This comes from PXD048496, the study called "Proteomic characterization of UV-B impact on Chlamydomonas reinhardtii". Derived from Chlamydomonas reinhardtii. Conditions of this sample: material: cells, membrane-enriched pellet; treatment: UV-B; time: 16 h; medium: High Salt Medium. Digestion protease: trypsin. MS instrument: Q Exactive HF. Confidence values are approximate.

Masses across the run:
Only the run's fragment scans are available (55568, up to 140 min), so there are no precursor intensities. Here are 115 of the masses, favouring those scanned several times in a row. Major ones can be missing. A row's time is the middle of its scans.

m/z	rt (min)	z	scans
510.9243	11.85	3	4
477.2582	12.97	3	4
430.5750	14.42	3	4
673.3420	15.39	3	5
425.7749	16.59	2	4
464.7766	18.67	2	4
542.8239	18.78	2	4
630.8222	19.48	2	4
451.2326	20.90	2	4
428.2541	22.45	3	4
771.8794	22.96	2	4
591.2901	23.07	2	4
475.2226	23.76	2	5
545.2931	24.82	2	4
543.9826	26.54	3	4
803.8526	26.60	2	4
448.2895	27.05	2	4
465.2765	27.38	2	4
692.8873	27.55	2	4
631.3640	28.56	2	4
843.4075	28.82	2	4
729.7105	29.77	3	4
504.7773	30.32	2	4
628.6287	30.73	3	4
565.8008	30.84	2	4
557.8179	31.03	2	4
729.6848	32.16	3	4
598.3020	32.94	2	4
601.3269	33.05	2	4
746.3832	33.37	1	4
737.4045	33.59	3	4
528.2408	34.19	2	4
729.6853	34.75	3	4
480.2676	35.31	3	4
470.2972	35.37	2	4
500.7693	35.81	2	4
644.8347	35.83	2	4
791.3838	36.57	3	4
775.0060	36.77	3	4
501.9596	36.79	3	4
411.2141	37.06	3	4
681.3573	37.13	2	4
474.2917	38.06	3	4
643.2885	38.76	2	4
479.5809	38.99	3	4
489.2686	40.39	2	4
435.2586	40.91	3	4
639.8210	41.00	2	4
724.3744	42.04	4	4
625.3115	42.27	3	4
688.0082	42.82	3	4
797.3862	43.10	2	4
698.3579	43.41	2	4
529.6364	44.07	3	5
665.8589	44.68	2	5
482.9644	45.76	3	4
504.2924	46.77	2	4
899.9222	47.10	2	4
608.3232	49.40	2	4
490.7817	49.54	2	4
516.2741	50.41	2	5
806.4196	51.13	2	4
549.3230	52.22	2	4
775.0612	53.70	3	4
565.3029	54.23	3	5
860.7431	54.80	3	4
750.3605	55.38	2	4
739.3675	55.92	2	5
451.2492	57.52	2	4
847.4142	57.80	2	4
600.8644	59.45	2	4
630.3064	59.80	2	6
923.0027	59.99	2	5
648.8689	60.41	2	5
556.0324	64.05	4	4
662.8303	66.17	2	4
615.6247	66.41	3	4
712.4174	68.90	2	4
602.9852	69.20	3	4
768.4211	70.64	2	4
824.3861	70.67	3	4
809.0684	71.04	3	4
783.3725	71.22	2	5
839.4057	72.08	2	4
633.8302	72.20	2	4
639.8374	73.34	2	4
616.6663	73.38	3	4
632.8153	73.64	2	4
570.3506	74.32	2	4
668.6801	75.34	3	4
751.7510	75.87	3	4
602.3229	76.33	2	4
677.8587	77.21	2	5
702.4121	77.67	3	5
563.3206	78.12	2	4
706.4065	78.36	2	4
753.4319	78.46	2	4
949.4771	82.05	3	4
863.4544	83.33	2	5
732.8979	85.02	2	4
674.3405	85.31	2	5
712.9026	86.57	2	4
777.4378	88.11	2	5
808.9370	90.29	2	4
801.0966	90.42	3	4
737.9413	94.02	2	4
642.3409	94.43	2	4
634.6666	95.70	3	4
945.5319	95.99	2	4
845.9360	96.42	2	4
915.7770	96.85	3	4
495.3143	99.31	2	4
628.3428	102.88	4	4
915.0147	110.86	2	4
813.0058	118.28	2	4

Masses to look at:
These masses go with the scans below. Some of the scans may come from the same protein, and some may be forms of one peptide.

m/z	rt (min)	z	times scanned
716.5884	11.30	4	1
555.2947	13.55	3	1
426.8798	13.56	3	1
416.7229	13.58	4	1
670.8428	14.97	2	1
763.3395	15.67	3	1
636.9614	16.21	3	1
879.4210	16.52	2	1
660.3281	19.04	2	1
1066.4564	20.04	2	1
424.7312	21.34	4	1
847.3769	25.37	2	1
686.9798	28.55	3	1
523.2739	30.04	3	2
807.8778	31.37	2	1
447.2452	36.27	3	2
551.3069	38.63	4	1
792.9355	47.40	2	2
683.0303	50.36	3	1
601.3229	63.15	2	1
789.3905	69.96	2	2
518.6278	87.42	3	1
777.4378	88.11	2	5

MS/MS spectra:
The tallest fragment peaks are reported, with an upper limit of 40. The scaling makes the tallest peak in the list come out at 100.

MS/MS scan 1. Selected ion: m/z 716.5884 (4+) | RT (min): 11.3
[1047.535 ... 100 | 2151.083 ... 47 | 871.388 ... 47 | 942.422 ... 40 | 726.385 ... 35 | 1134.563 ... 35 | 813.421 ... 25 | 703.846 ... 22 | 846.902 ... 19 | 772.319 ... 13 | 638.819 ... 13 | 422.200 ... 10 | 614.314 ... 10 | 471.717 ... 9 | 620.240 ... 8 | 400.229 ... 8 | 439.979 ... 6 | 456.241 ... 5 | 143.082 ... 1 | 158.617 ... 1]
Likeliest peptide: AAEDRDGGVAASASNSGAAASPHSPSAAPQR (0.90)
Source protein: Uncharacterized protein (CHLRE_06g278183v5, A8J916)
Assignments:
b2 143.082
y3 400.229
b10++ 471.717
y13++ 638.819
y7 726.385
b8 772.319
y8 813.421
y18++ 846.902
b9 871.388
b10 942.422
y10 1047.535
y11 1134.563

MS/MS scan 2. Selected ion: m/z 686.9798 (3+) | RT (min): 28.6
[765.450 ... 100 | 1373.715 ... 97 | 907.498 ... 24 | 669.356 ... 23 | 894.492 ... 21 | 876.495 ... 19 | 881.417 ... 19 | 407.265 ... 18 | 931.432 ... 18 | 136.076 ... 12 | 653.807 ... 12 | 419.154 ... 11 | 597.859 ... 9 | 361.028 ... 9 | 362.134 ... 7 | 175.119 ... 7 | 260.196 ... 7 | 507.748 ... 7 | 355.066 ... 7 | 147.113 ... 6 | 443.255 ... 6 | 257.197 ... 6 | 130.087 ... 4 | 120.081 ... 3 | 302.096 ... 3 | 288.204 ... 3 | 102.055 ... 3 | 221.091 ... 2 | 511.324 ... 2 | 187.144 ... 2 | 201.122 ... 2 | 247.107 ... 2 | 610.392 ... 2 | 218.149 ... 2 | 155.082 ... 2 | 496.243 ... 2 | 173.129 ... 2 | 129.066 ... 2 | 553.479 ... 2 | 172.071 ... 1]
Likeliest peptide: ESYGAAGNGGGDEEGTTVFIK (0.90)
Source protein: RRM domain-containing protein (CHLRE_06g275100v5, A0A2K3DNK6)
Assignments:
a1 102.055
immonium F 120.081
int. GA 129.066
y1-NH3 130.087
immonium Y 136.076
y1 147.113
int. GN 172.071
int. TV-CO 173.129
int. TV 201.122
int. YG 221.091
y2 260.196
int. GDE 302.096
b3-H2O 362.134
y3 407.265
b4-H2O 419.154
y7 765.450
y8 894.492

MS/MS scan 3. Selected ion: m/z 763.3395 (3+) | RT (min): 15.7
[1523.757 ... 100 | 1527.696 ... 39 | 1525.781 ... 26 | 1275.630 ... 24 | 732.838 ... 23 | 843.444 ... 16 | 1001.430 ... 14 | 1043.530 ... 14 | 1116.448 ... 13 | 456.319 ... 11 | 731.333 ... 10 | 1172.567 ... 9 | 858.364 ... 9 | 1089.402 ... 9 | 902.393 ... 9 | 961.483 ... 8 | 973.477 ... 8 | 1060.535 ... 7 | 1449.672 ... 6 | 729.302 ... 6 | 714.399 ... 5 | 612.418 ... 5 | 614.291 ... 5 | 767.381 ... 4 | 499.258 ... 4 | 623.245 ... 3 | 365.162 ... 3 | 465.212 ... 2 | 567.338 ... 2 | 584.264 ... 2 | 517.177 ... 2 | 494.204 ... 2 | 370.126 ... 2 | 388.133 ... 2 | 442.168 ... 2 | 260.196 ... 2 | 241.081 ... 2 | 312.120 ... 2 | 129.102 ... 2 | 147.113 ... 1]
Likeliest peptide: (fo)-RKADDDEEEEAEEEEPVIK (0.80)
Source protein: RRM domain-containing protein (CHLRE_06g275100v5, A0A2K3DNK6), if the peptide is right
Assignments:
y1-H2O 129.102
y1 147.113
y2 260.196
b6++ 365.162
int. EEE-H2O 370.126
int. EEE 388.133
y4 456.319
b8++ 494.204
b4 499.258
int. EEEE 517.177
b5 614.291
b10++ 623.245
y6 714.399
b6 729.302
y7 843.444
b7 858.364
y9 1043.530
b9 1116.448
y10 1172.567

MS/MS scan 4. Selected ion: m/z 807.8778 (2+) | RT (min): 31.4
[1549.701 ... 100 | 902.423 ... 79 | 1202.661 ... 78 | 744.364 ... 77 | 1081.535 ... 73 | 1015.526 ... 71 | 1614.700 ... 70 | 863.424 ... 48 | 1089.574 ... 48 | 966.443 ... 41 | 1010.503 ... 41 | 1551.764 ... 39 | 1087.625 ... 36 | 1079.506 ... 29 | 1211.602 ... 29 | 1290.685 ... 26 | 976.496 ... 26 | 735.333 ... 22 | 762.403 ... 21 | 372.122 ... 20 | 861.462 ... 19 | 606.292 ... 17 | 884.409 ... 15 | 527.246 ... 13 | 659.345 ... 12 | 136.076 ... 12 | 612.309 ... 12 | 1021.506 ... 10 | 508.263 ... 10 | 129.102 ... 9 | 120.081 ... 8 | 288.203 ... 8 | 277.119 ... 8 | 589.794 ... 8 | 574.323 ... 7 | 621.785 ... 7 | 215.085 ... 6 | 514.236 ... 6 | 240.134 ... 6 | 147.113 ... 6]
Likeliest peptide: GAFEEAFKEC(cam)GEIK (0.90)
Source protein: RRM domain-containing protein (CHLRE_06g275100v5, A0A2K3DNK6)
Assignments:
immonium F 120.081
y1-H2O 129.102
y1 147.113
y5 606.292
y6 735.333
y7 863.424
y8 1010.503
y9 1081.535

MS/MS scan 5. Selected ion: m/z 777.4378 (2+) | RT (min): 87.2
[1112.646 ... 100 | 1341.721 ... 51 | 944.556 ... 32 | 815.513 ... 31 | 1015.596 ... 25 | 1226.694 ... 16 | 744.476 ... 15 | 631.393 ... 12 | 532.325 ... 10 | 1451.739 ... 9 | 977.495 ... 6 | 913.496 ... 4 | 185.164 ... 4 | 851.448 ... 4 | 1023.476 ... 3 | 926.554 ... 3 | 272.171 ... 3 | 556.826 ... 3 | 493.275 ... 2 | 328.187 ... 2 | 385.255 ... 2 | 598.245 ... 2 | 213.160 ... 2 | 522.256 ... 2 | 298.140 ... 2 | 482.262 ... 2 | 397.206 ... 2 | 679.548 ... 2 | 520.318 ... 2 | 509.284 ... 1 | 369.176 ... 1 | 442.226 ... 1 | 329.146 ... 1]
Likeliest peptide: LVDNPAEALVFLPR (0.99)
Source protein: Elongation factor 3 (CHLRE_04g222700v5, A8ISZ1)
Assignments:
a2 185.164
b2 213.160
y2 272.171
int. PAE 298.140
b3 328.187
int. VDN 329.146
int. PAEA 369.176
y3 385.255
b4 442.226
int. PAEAL 482.262
b5-NH3 522.256
y4 532.325
y10++ 556.826
y5 631.393
y6 744.476
y7 815.513
y8-H2O 926.554
y8 944.556
y9 1015.596
y10 1112.646
y11 1226.694
y12 1341.721

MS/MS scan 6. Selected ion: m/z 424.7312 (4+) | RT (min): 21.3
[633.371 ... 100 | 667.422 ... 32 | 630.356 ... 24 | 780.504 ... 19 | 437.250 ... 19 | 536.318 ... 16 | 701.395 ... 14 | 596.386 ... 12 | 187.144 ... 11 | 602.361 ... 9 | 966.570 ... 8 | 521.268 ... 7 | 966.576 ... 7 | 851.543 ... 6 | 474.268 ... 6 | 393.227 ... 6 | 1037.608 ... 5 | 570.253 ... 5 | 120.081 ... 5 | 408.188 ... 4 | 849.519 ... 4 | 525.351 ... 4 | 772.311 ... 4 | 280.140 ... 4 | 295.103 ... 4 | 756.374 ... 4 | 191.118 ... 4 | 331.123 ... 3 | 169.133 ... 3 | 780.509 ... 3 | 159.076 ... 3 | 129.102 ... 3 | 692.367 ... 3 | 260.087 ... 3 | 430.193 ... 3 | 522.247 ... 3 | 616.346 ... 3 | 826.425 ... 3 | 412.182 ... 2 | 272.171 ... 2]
Likeliest peptide: VASGDASAADALAAHLKK (0.90)
Source protein: Elongation factor 3 (CHLRE_04g222700v5, A8ISZ1)
Assignments:
y1-H2O 129.102
int. SGD 260.087
int. AAH 280.140
int. ASGD 331.123
int. LAAH 393.227
b5-H2O 412.182
b5 430.193
y4 525.351
b7-H2O 570.253
y5 596.386
y6 667.422
y7 780.509
y8 851.543
y9 966.576
y10 1037.608

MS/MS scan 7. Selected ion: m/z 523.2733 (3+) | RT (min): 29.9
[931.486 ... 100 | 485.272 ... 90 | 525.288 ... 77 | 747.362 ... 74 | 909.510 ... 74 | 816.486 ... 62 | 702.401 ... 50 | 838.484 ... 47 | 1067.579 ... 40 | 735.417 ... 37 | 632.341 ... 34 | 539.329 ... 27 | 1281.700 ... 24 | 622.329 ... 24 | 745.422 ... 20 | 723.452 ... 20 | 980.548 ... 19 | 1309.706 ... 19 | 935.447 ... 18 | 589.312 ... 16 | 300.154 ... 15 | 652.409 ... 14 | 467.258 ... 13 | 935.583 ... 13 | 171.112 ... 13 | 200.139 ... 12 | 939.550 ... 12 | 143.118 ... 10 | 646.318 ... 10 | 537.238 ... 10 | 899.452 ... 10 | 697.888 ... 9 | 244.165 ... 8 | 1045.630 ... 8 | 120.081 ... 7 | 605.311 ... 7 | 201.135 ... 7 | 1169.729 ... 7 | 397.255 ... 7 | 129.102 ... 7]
Relative to scan 6, this peptide measures about 128.10 Da lighter. Shifted by that mass: scan 6's y4 to 397.255 (y3 here), y6 to 539.329 (y5 here), y7 to 652.409 (y6 here), y8 to 723.452 (y7 here), y9 to 838.484 (y8 here).
Likeliest peptide: VASGDASAADALAAHLK (0.99)
Source protein: Elongation factor 3 (CHLRE_04g222700v5, A8ISZ1)
Assignments:
y1-H2O 129.102
a2 143.118
b2 171.112
y3 397.255
y11-H2O++ 525.288
y5 539.329
y6 652.409
y7 723.452
y8 838.484
y9 909.510
y10 980.548
y11 1067.579
Probable co-eluting peptide: IGELFPGPSK, charge 2, m/z 522.79; its peaks: b3 300.154, y5 485.272, y6 632.341, y7 745.422, y9 931.486

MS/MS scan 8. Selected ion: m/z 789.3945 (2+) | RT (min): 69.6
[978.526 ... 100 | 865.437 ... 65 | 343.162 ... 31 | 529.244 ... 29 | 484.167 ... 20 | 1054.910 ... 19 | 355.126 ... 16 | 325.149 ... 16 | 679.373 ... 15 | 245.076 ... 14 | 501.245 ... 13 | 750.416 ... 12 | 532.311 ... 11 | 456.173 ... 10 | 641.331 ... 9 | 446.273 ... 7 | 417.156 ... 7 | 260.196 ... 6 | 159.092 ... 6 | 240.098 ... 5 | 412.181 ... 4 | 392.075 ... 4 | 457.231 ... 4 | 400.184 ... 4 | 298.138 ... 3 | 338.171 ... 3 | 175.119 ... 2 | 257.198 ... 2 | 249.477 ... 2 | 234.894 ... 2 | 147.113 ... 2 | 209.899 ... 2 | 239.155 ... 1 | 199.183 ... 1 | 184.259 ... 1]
Likeliest peptide: QQDEVIDAFGNTIK (0.99)
Source protein: Elongation factor 3 (CHLRE_04g222700v5, A8ISZ1)
Assignments:
y1 147.113
b2-NH3 240.098
int. DE 245.076
y2 260.196
b3-NH3 355.126
int. DEVI 457.231
b4-NH3 484.167
y5 532.311
y6 679.373
y7 750.416
y8 865.437
y9 978.526

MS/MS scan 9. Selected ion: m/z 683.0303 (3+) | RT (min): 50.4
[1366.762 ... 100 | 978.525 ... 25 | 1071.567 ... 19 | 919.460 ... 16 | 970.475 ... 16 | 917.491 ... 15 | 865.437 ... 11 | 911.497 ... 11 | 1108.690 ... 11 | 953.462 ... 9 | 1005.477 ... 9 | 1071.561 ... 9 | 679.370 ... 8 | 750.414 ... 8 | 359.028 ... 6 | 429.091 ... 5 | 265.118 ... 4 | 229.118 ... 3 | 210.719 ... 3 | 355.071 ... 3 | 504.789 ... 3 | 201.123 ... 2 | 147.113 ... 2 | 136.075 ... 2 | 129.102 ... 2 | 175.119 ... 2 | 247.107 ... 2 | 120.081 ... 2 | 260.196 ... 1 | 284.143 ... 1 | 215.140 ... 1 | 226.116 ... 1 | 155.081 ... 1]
Relative to scan 8, the neutral mass is about 469.29 Da heavier. Recurring here: that scan's y1, y2, y6, y7, y8 and y9.
Likeliest peptide: VEIKQQDEVIDAFGNTIK (0.90)
Source protein: Elongation factor 3 (CHLRE_04g222700v5, A8ISZ1)
Assignments:
immonium F 120.081
y1-H2O 129.102
y1 147.113
a2 201.123
b2 229.118
y2 260.196
y6 679.370
y7 750.414
y8 865.437
b8-NH3 953.462
b8 970.475
y9 978.525

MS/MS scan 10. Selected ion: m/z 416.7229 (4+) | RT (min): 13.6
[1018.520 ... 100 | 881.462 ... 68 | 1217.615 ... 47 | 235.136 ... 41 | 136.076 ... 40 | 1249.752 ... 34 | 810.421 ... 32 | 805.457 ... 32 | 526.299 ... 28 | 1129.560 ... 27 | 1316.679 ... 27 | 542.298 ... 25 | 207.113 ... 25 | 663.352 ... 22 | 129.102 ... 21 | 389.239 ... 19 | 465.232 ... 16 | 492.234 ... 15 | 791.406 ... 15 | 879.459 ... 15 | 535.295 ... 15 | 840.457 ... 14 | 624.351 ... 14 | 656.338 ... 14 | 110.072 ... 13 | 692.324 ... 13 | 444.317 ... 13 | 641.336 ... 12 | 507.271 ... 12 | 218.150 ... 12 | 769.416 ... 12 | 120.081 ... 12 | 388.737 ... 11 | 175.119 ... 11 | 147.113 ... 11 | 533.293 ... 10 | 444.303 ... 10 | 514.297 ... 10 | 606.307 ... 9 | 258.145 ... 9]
Likeliest peptide: IAYVAQHAFHHLEK (0.99)
Source protein: Elongation factor 3 (CHLRE_04g222700v5, A8ISZ1)
Assignments:
immonium H 110.072
immonium F 120.081
y1-H2O 129.102
immonium Y 136.076
y1 147.113
y2-H2O 258.145
y3 389.239
y4 526.299
y5 663.352
y6 810.421
y7 881.462
y8 1018.520
y9-NH3 1129.560
y10 1217.615
y11 1316.679

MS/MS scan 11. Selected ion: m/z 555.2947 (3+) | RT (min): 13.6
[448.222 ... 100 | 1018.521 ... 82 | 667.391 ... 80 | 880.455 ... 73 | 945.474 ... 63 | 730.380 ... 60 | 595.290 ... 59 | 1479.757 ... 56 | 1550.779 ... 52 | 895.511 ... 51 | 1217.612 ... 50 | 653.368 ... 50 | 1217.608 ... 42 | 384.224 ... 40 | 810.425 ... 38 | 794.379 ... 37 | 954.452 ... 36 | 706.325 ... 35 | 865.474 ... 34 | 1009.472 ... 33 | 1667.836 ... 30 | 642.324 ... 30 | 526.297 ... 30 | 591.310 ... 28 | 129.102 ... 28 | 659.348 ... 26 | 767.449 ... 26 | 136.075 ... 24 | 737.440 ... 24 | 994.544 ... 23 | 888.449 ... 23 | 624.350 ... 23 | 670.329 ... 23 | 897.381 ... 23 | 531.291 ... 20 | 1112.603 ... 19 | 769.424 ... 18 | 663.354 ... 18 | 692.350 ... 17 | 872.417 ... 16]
The same neutral mass as scan 10, in a different charge state and at about the same time. Shared peaks include that scan's y4, y5, y6, y8 and y10.
Likeliest peptide: IAYVAQHAFHHLEK (0.99)
Source protein: Elongation factor 3 (CHLRE_04g222700v5, A8ISZ1)
Assignments:
y1-H2O 129.102
immonium Y 136.075
y4 526.297
y5 663.354
y6 810.425
y8 1018.521
y10 1217.612
y12 1479.757
y13 1550.779

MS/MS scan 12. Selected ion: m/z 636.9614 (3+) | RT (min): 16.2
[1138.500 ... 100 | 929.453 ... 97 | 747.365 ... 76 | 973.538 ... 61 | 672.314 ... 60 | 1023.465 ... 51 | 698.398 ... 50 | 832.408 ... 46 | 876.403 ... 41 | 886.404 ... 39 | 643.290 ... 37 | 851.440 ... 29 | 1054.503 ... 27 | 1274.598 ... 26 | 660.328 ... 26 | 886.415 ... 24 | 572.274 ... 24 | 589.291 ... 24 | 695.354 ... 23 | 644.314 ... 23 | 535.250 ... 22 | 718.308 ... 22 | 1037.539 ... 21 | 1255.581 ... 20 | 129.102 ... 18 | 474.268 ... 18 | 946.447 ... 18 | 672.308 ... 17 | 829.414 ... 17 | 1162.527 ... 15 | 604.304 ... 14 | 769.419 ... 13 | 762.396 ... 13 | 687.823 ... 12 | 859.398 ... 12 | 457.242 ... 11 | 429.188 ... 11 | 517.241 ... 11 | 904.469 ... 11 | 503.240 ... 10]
Likeliest peptide: (fo)-SKGYAHVDFESADQAQK (0.65) / S(fo)KGYAHVDFESADQAQK (0.05)
Source protein: RRM domain-containing protein (CHLRE_06g275100v5, A0A2K3DNK6), if the peptide is right
Assignments (best match):
y1-H2O 129.102
int. GYAH 429.188
y4-NH3 457.242
y4 474.268
y9-H2O++ 503.240
b9++ 517.241
b5 535.250
y5-NH3 572.274
y5 589.291
a6 644.314
y6 660.328
b6 672.308
y12++ 687.823
b13++ 718.308
y7 747.365
y8 876.403
b8 886.404
y9 1023.465
y10 1138.500
b10 1162.527

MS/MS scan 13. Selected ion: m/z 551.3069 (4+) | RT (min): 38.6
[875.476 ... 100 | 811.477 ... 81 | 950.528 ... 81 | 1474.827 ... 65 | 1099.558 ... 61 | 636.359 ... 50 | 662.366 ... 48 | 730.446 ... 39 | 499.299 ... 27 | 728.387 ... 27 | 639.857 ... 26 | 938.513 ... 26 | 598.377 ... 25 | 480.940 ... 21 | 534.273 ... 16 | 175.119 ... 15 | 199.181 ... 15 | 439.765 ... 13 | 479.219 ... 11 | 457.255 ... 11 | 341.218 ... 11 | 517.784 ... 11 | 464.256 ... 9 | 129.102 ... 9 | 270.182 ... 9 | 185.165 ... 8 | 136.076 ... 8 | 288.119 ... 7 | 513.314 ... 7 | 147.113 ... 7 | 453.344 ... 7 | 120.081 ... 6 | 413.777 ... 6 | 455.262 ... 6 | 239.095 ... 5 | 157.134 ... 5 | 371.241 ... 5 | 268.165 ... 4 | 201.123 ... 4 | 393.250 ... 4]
Likeliest peptide: VLTGEVEPVAGTVWKHPNLR (0.90)
Source protein: Elongation factor 3 (CHLRE_04g222700v5, A8ISZ1)
Assignments:
y1 175.119
a2 185.165
int. PVA 268.165
int. TGE 288.119
y4 499.299
y5 636.359
y11++ 639.857
b7 728.387
y7 950.528
y13 1474.827

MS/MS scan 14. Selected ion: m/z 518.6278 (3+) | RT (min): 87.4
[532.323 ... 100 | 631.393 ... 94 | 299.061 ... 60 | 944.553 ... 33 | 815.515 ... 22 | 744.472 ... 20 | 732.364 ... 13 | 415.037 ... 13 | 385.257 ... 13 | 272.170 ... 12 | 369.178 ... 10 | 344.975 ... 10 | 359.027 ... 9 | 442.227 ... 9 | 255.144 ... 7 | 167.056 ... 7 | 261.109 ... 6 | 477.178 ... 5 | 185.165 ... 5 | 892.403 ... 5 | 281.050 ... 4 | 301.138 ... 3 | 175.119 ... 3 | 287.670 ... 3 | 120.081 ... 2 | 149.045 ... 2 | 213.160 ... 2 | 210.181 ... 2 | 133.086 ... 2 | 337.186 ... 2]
Same neutral mass as scan 5, in a different charge state and at about the same time. The peaks in common include scan 5's b4, y2, y3, y4, y5, y6, y7 and y8.
Likeliest peptide: LVDNPAEALVFLPR (0.99)
Source protein: Elongation factor 3 (CHLRE_04g222700v5, A8ISZ1)
Assignments:
immonium F 120.081
y1 175.119
a2 185.165
b2 213.160
y2-NH3 255.144
y2 272.170
int. PAEA 369.178
y3 385.257
b4 442.227
y4 532.323
y5 631.393
y6 744.472
y7 815.515
y8 944.553

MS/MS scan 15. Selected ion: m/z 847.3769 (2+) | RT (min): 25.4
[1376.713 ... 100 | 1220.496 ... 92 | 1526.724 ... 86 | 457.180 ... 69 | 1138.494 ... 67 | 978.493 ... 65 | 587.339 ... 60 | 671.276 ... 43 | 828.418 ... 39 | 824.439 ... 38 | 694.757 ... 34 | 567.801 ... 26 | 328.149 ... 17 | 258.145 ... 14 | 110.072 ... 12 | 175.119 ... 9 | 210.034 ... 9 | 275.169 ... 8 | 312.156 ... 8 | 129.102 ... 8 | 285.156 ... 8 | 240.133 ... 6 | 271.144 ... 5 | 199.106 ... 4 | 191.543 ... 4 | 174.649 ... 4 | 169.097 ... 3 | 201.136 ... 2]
Likeliest peptide: (fo)-GYAHVDFESADQAQK (0.30)
Source protein: RRM domain-containing protein (CHLRE_06g275100v5, A0A2K3DNK6), if the peptide is right
Assignments:
immonium H 110.072
y1-H2O 129.102
y2-NH3 258.145
y2 275.169
b4 457.180
b6 671.276
y10 1138.494
b11 1220.496

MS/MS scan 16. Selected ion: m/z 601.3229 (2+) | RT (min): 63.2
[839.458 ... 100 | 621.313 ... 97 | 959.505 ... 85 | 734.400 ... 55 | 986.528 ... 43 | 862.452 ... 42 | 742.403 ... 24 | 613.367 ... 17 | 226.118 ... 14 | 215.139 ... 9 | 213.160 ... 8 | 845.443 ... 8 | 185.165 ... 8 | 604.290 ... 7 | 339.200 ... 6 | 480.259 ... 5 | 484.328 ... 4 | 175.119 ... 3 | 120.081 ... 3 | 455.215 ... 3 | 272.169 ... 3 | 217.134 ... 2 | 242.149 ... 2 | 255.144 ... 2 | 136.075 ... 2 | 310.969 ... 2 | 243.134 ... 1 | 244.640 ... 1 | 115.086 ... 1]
Likeliest peptide: EIPQLPWYR (0.99)
Source protein: Transmembrane 9 superfamily member (CHLRE_01g024350v5, A8HQ21)
Assignments:
immonium Y 136.075
y1 175.119
a2 215.139
int. PQ 226.118
int. QL 242.149
b2 243.134
int. IPQ 339.200
y7++ 480.259
y4-NH3 604.290
y4 621.313
y5 734.400
y6 862.452
y7 959.505
Probable co-eluting peptide: LVFPEEVLPR, charge 2, m/z 599.84; its peaks: b2 213.160, y4 484.328, y5 613.367, y7 839.458, y8 986.528

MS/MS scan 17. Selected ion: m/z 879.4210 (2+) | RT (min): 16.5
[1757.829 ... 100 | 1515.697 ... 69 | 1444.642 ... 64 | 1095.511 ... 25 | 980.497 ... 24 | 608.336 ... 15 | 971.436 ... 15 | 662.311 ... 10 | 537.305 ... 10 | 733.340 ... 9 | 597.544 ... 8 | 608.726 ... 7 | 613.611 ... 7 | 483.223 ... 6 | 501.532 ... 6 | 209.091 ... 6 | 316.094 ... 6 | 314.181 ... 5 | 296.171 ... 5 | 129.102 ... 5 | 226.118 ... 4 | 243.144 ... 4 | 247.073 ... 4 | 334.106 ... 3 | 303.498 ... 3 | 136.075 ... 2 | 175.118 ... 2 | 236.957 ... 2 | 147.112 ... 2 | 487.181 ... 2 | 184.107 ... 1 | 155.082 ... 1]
Likeliest peptide: NKAGEYDGSEVAGGYIK (0.90)
Source protein: RRM domain-containing protein (CHLRE_06g275100v5, A0A2K3DNK6)
Assignments:
y1-H2O 129.102
immonium Y 136.075
y1 147.112
b2-NH3 226.118
b2 243.144
b3-H2O 296.171
b3 314.181
b5-NH3 483.223
y5 537.305
y6 608.336
y10 980.497
y11 1095.511
y14 1444.642
y15 1515.697
parent 1757.829

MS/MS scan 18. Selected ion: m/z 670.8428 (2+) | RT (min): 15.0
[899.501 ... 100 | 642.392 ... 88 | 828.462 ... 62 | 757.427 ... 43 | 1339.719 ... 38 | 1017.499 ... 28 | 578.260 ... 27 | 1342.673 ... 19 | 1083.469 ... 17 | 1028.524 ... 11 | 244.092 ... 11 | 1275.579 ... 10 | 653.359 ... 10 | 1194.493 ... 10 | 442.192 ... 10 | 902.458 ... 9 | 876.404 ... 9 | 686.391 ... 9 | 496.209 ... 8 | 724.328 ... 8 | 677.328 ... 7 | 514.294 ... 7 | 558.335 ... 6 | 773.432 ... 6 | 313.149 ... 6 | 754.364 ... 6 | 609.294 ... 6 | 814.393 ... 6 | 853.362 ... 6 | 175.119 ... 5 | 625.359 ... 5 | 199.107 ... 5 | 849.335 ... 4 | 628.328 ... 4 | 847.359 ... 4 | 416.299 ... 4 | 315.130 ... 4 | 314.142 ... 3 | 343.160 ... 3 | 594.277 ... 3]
Likeliest peptide: (fo)-VANEAADPELRK (0.90)
Source protein: Elongation factor 3 (CHLRE_04g222700v5, A8ISZ1)
Assignments:
b2 199.107
int. NE 244.092
b3 313.149
int. ANE 315.130
y3 416.299
b4 442.192
b5-NH3 496.209
y5-NH3 625.359
y5 642.392
y6 757.427
y7 828.462
y8 899.501
y9 1028.524

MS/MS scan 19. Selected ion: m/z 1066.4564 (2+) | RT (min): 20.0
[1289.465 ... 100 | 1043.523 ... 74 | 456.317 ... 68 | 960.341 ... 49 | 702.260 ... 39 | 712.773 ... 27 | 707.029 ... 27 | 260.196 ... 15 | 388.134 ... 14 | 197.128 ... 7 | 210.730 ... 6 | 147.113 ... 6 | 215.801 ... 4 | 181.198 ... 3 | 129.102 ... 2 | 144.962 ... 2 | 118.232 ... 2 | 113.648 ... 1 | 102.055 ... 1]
Likeliest peptide: (fo)-KADDDEEEEAEEEEPVIK (0.30)
Source protein: RRM domain-containing protein (CHLRE_06g275100v5, A0A2K3DNK6), if the peptide is right
Assignments:
immonium E 102.055
a1 129.102
y1 147.113
int. PV 197.128
y2 260.196
int. EEE 388.134
y4 456.317
b6 702.260
b8 960.341
y9 1043.523
b11 1289.465

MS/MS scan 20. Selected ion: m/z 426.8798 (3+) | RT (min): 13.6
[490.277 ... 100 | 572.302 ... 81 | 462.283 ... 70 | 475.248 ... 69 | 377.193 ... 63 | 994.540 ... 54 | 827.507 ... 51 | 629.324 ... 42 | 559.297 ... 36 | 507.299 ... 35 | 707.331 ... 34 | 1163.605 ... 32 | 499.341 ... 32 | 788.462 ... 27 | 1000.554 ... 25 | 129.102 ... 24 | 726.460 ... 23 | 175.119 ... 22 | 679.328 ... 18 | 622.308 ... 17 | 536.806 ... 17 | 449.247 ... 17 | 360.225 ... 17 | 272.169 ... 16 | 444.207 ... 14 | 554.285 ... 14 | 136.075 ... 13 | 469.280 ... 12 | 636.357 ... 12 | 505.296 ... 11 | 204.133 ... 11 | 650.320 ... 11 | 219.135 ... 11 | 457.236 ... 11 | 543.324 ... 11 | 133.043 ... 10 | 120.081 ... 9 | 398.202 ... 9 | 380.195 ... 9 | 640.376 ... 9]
Likeliest peptide: RYGLC(cam)GPN(deam)GVGK (0.99)
Source protein: Elongation factor 3 (CHLRE_04g222700v5, A8ISZ1)
Assignments:
y1-H2O 129.102
immonium C(cam) 133.043
immonium Y 136.075
y2 204.133
y4 360.225
b3 377.193
a4 462.283
y5 475.248
b4 490.277
y6 572.302
y7 629.324
b6 707.331

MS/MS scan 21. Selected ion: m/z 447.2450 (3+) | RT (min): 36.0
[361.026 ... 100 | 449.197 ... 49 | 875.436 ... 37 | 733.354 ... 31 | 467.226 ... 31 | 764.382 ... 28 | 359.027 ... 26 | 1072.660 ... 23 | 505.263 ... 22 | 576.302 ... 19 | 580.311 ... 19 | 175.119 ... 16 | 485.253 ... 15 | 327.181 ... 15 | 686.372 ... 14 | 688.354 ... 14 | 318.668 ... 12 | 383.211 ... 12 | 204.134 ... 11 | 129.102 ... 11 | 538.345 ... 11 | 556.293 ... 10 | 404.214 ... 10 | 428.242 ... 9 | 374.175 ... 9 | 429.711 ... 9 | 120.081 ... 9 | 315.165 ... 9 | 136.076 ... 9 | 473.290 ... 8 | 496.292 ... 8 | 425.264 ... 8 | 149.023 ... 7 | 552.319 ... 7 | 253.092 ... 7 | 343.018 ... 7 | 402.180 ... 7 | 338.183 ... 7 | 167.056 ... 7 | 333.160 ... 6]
Likeliest peptide: TLHDLLAATAEGK (0.99)
Source protein: Elongation factor 3 (CHLRE_04g222700v5, A8ISZ1)
Assignments:
y1-H2O 129.102
y2 204.134
y3-H2O 315.165
y4 404.214
b4 467.226
y5 505.263
a5 552.319
y6 576.302
b5 580.311

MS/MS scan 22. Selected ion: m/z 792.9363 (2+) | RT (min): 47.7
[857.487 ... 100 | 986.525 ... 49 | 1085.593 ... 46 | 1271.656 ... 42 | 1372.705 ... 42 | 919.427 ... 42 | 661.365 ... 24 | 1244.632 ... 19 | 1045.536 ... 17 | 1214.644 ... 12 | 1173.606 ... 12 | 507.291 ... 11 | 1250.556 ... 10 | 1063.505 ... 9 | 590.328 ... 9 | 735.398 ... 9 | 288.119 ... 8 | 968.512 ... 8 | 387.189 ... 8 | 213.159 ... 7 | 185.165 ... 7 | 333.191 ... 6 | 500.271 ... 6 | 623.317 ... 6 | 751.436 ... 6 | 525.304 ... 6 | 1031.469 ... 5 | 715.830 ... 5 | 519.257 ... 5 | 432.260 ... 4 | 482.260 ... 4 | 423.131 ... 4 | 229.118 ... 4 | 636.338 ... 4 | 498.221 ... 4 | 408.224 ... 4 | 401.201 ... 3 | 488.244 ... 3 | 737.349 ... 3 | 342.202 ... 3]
Likeliest peptide: VLTGEVEPVAGTVWK (0.99)
Source protein: Elongation factor 3 (CHLRE_04g222700v5, A8ISZ1)
Assignments:
a2 185.165
b2 213.159
int. EV 229.118
int. TGE 288.119
y2 333.191
int. TGEV 387.189
int. LTGE 401.201
y3 432.260
b5-H2O 482.260
b5 500.271
int. PVAGTV 525.304
y5 590.328
y12++ 636.338
y6 661.365
y8 857.487
y9-H2O 968.512
y9 986.525
y10 1085.593
y11 1214.644
y12 1271.656
y13 1372.705

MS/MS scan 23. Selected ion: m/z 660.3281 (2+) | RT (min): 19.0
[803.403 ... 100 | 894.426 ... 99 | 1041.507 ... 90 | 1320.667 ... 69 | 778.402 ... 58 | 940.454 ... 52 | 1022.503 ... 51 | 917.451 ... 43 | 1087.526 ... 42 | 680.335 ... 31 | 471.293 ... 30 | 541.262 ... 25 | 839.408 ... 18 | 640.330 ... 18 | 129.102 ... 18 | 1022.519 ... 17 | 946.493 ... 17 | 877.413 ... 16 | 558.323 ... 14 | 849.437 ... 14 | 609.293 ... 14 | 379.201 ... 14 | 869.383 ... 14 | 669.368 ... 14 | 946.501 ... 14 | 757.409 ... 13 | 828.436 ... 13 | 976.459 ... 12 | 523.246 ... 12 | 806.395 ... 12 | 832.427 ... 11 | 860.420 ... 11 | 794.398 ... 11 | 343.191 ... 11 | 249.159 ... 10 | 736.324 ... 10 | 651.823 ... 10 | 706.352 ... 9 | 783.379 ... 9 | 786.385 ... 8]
Likeliest peptide: (pyro)-QSVKDVATETMK (0.99)
Source protein: Elongation factor 3 (CHLRE_04g222700v5, A8ISZ1)
Assignments:
y1-H2O 129.102
y3 379.201
b5-H2O 523.246
b5 541.262
y5 609.293
b6 640.330
parent-NH3++ 651.823
y6 680.335
b8-H2O 794.398
y8 894.426
y9 1022.519

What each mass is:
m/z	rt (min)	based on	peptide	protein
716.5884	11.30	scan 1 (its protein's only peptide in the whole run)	AAEDRDGGVAASASNSGAAASPHSPSAAPQR	Uncharacterized protein (A8J916) (rests on one peptide)
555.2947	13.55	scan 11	IAYVAQHAFHHLEK	Elongation factor 3 (A8ISZ1)
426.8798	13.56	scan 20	RYGLC(cam)GPN(deam)GVGK	Elongation factor 3 (A8ISZ1)
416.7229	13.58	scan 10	IAYVAQHAFHHLEK	Elongation factor 3 (A8ISZ1)
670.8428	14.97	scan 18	(fo)-VANEAADPELRK	Elongation factor 3 (A8ISZ1)
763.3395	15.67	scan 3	(fo)-RKADDDEEEEAEEEEPVIK (uncertain)	RRM domain-containing protein (A0A2K3DNK6), if the peptide is right
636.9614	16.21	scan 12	(fo)-SKGYAHVDFESADQAQK (uncertain)	RRM domain-containing protein (A0A2K3DNK6), if the peptide is right
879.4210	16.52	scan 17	NKAGEYDGSEVAGGYIK	RRM domain-containing protein (A0A2K3DNK6)
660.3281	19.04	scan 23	(pyro)-QSVKDVATETMK	Elongation factor 3 (A8ISZ1)
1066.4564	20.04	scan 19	(fo)-KADDDEEEEAEEEEPVIK (only a guess)	RRM domain-containing protein (A0A2K3DNK6), if the peptide is right
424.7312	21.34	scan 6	VASGDASAADALAAHLKK	Elongation factor 3 (A8ISZ1)
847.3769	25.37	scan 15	(fo)-GYAHVDFESADQAQK (only a guess)	RRM domain-containing protein (A0A2K3DNK6), if the peptide is right
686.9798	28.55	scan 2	ESYGAAGNGGGDEEGTTVFIK	RRM domain-containing protein (A0A2K3DNK6)
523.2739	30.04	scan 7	VASGDASAADALAAHLK	Elongation factor 3 (A8ISZ1)
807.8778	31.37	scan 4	GAFEEAFKEC(cam)GEIK	RRM domain-containing protein (A0A2K3DNK6)
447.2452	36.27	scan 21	TLHDLLAATAEGK	Elongation factor 3 (A8ISZ1)
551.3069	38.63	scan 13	VLTGEVEPVAGTVWKHPNLR	Elongation factor 3 (A8ISZ1)
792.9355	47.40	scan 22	VLTGEVEPVAGTVWK	Elongation factor 3 (A8ISZ1)
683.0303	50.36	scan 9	VEIKQQDEVIDAFGNTIK	Elongation factor 3 (A8ISZ1)
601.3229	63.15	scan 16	EIPQLPWYR	Transmembrane 9 superfamily member (A8HQ21)
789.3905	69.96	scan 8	QQDEVIDAFGNTIK	Elongation factor 3 (A8ISZ1)
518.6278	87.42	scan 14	LVDNPAEALVFLPR	Elongation factor 3 (A8ISZ1)
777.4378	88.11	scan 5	LVDNPAEALVFLPR	Elongation factor 3 (A8ISZ1)

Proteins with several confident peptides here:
- Scans 2, 4 and 17: 3 peptides of RRM domain-containing protein (CHLRE_06g275100v5, A0A2K3DNK6). These scans cover residues 329-349, 363-376 and 404-420 of its 519 residues. Scans 3, 12, 15 and 19 may belong here too.
- Scans 5, 6, 7, 8, 9, 10, 11, 13, 14, 18, 20, 21, 22 and 23: 12 peptides of Elongation factor 3 (CHLRE_04g222700v5, A8ISZ1). These scans cover residues 36-53, 196-207, 288-301, 309-320, 352-364, 472-483, 734-767 and 998-1015 of its 1053 residues.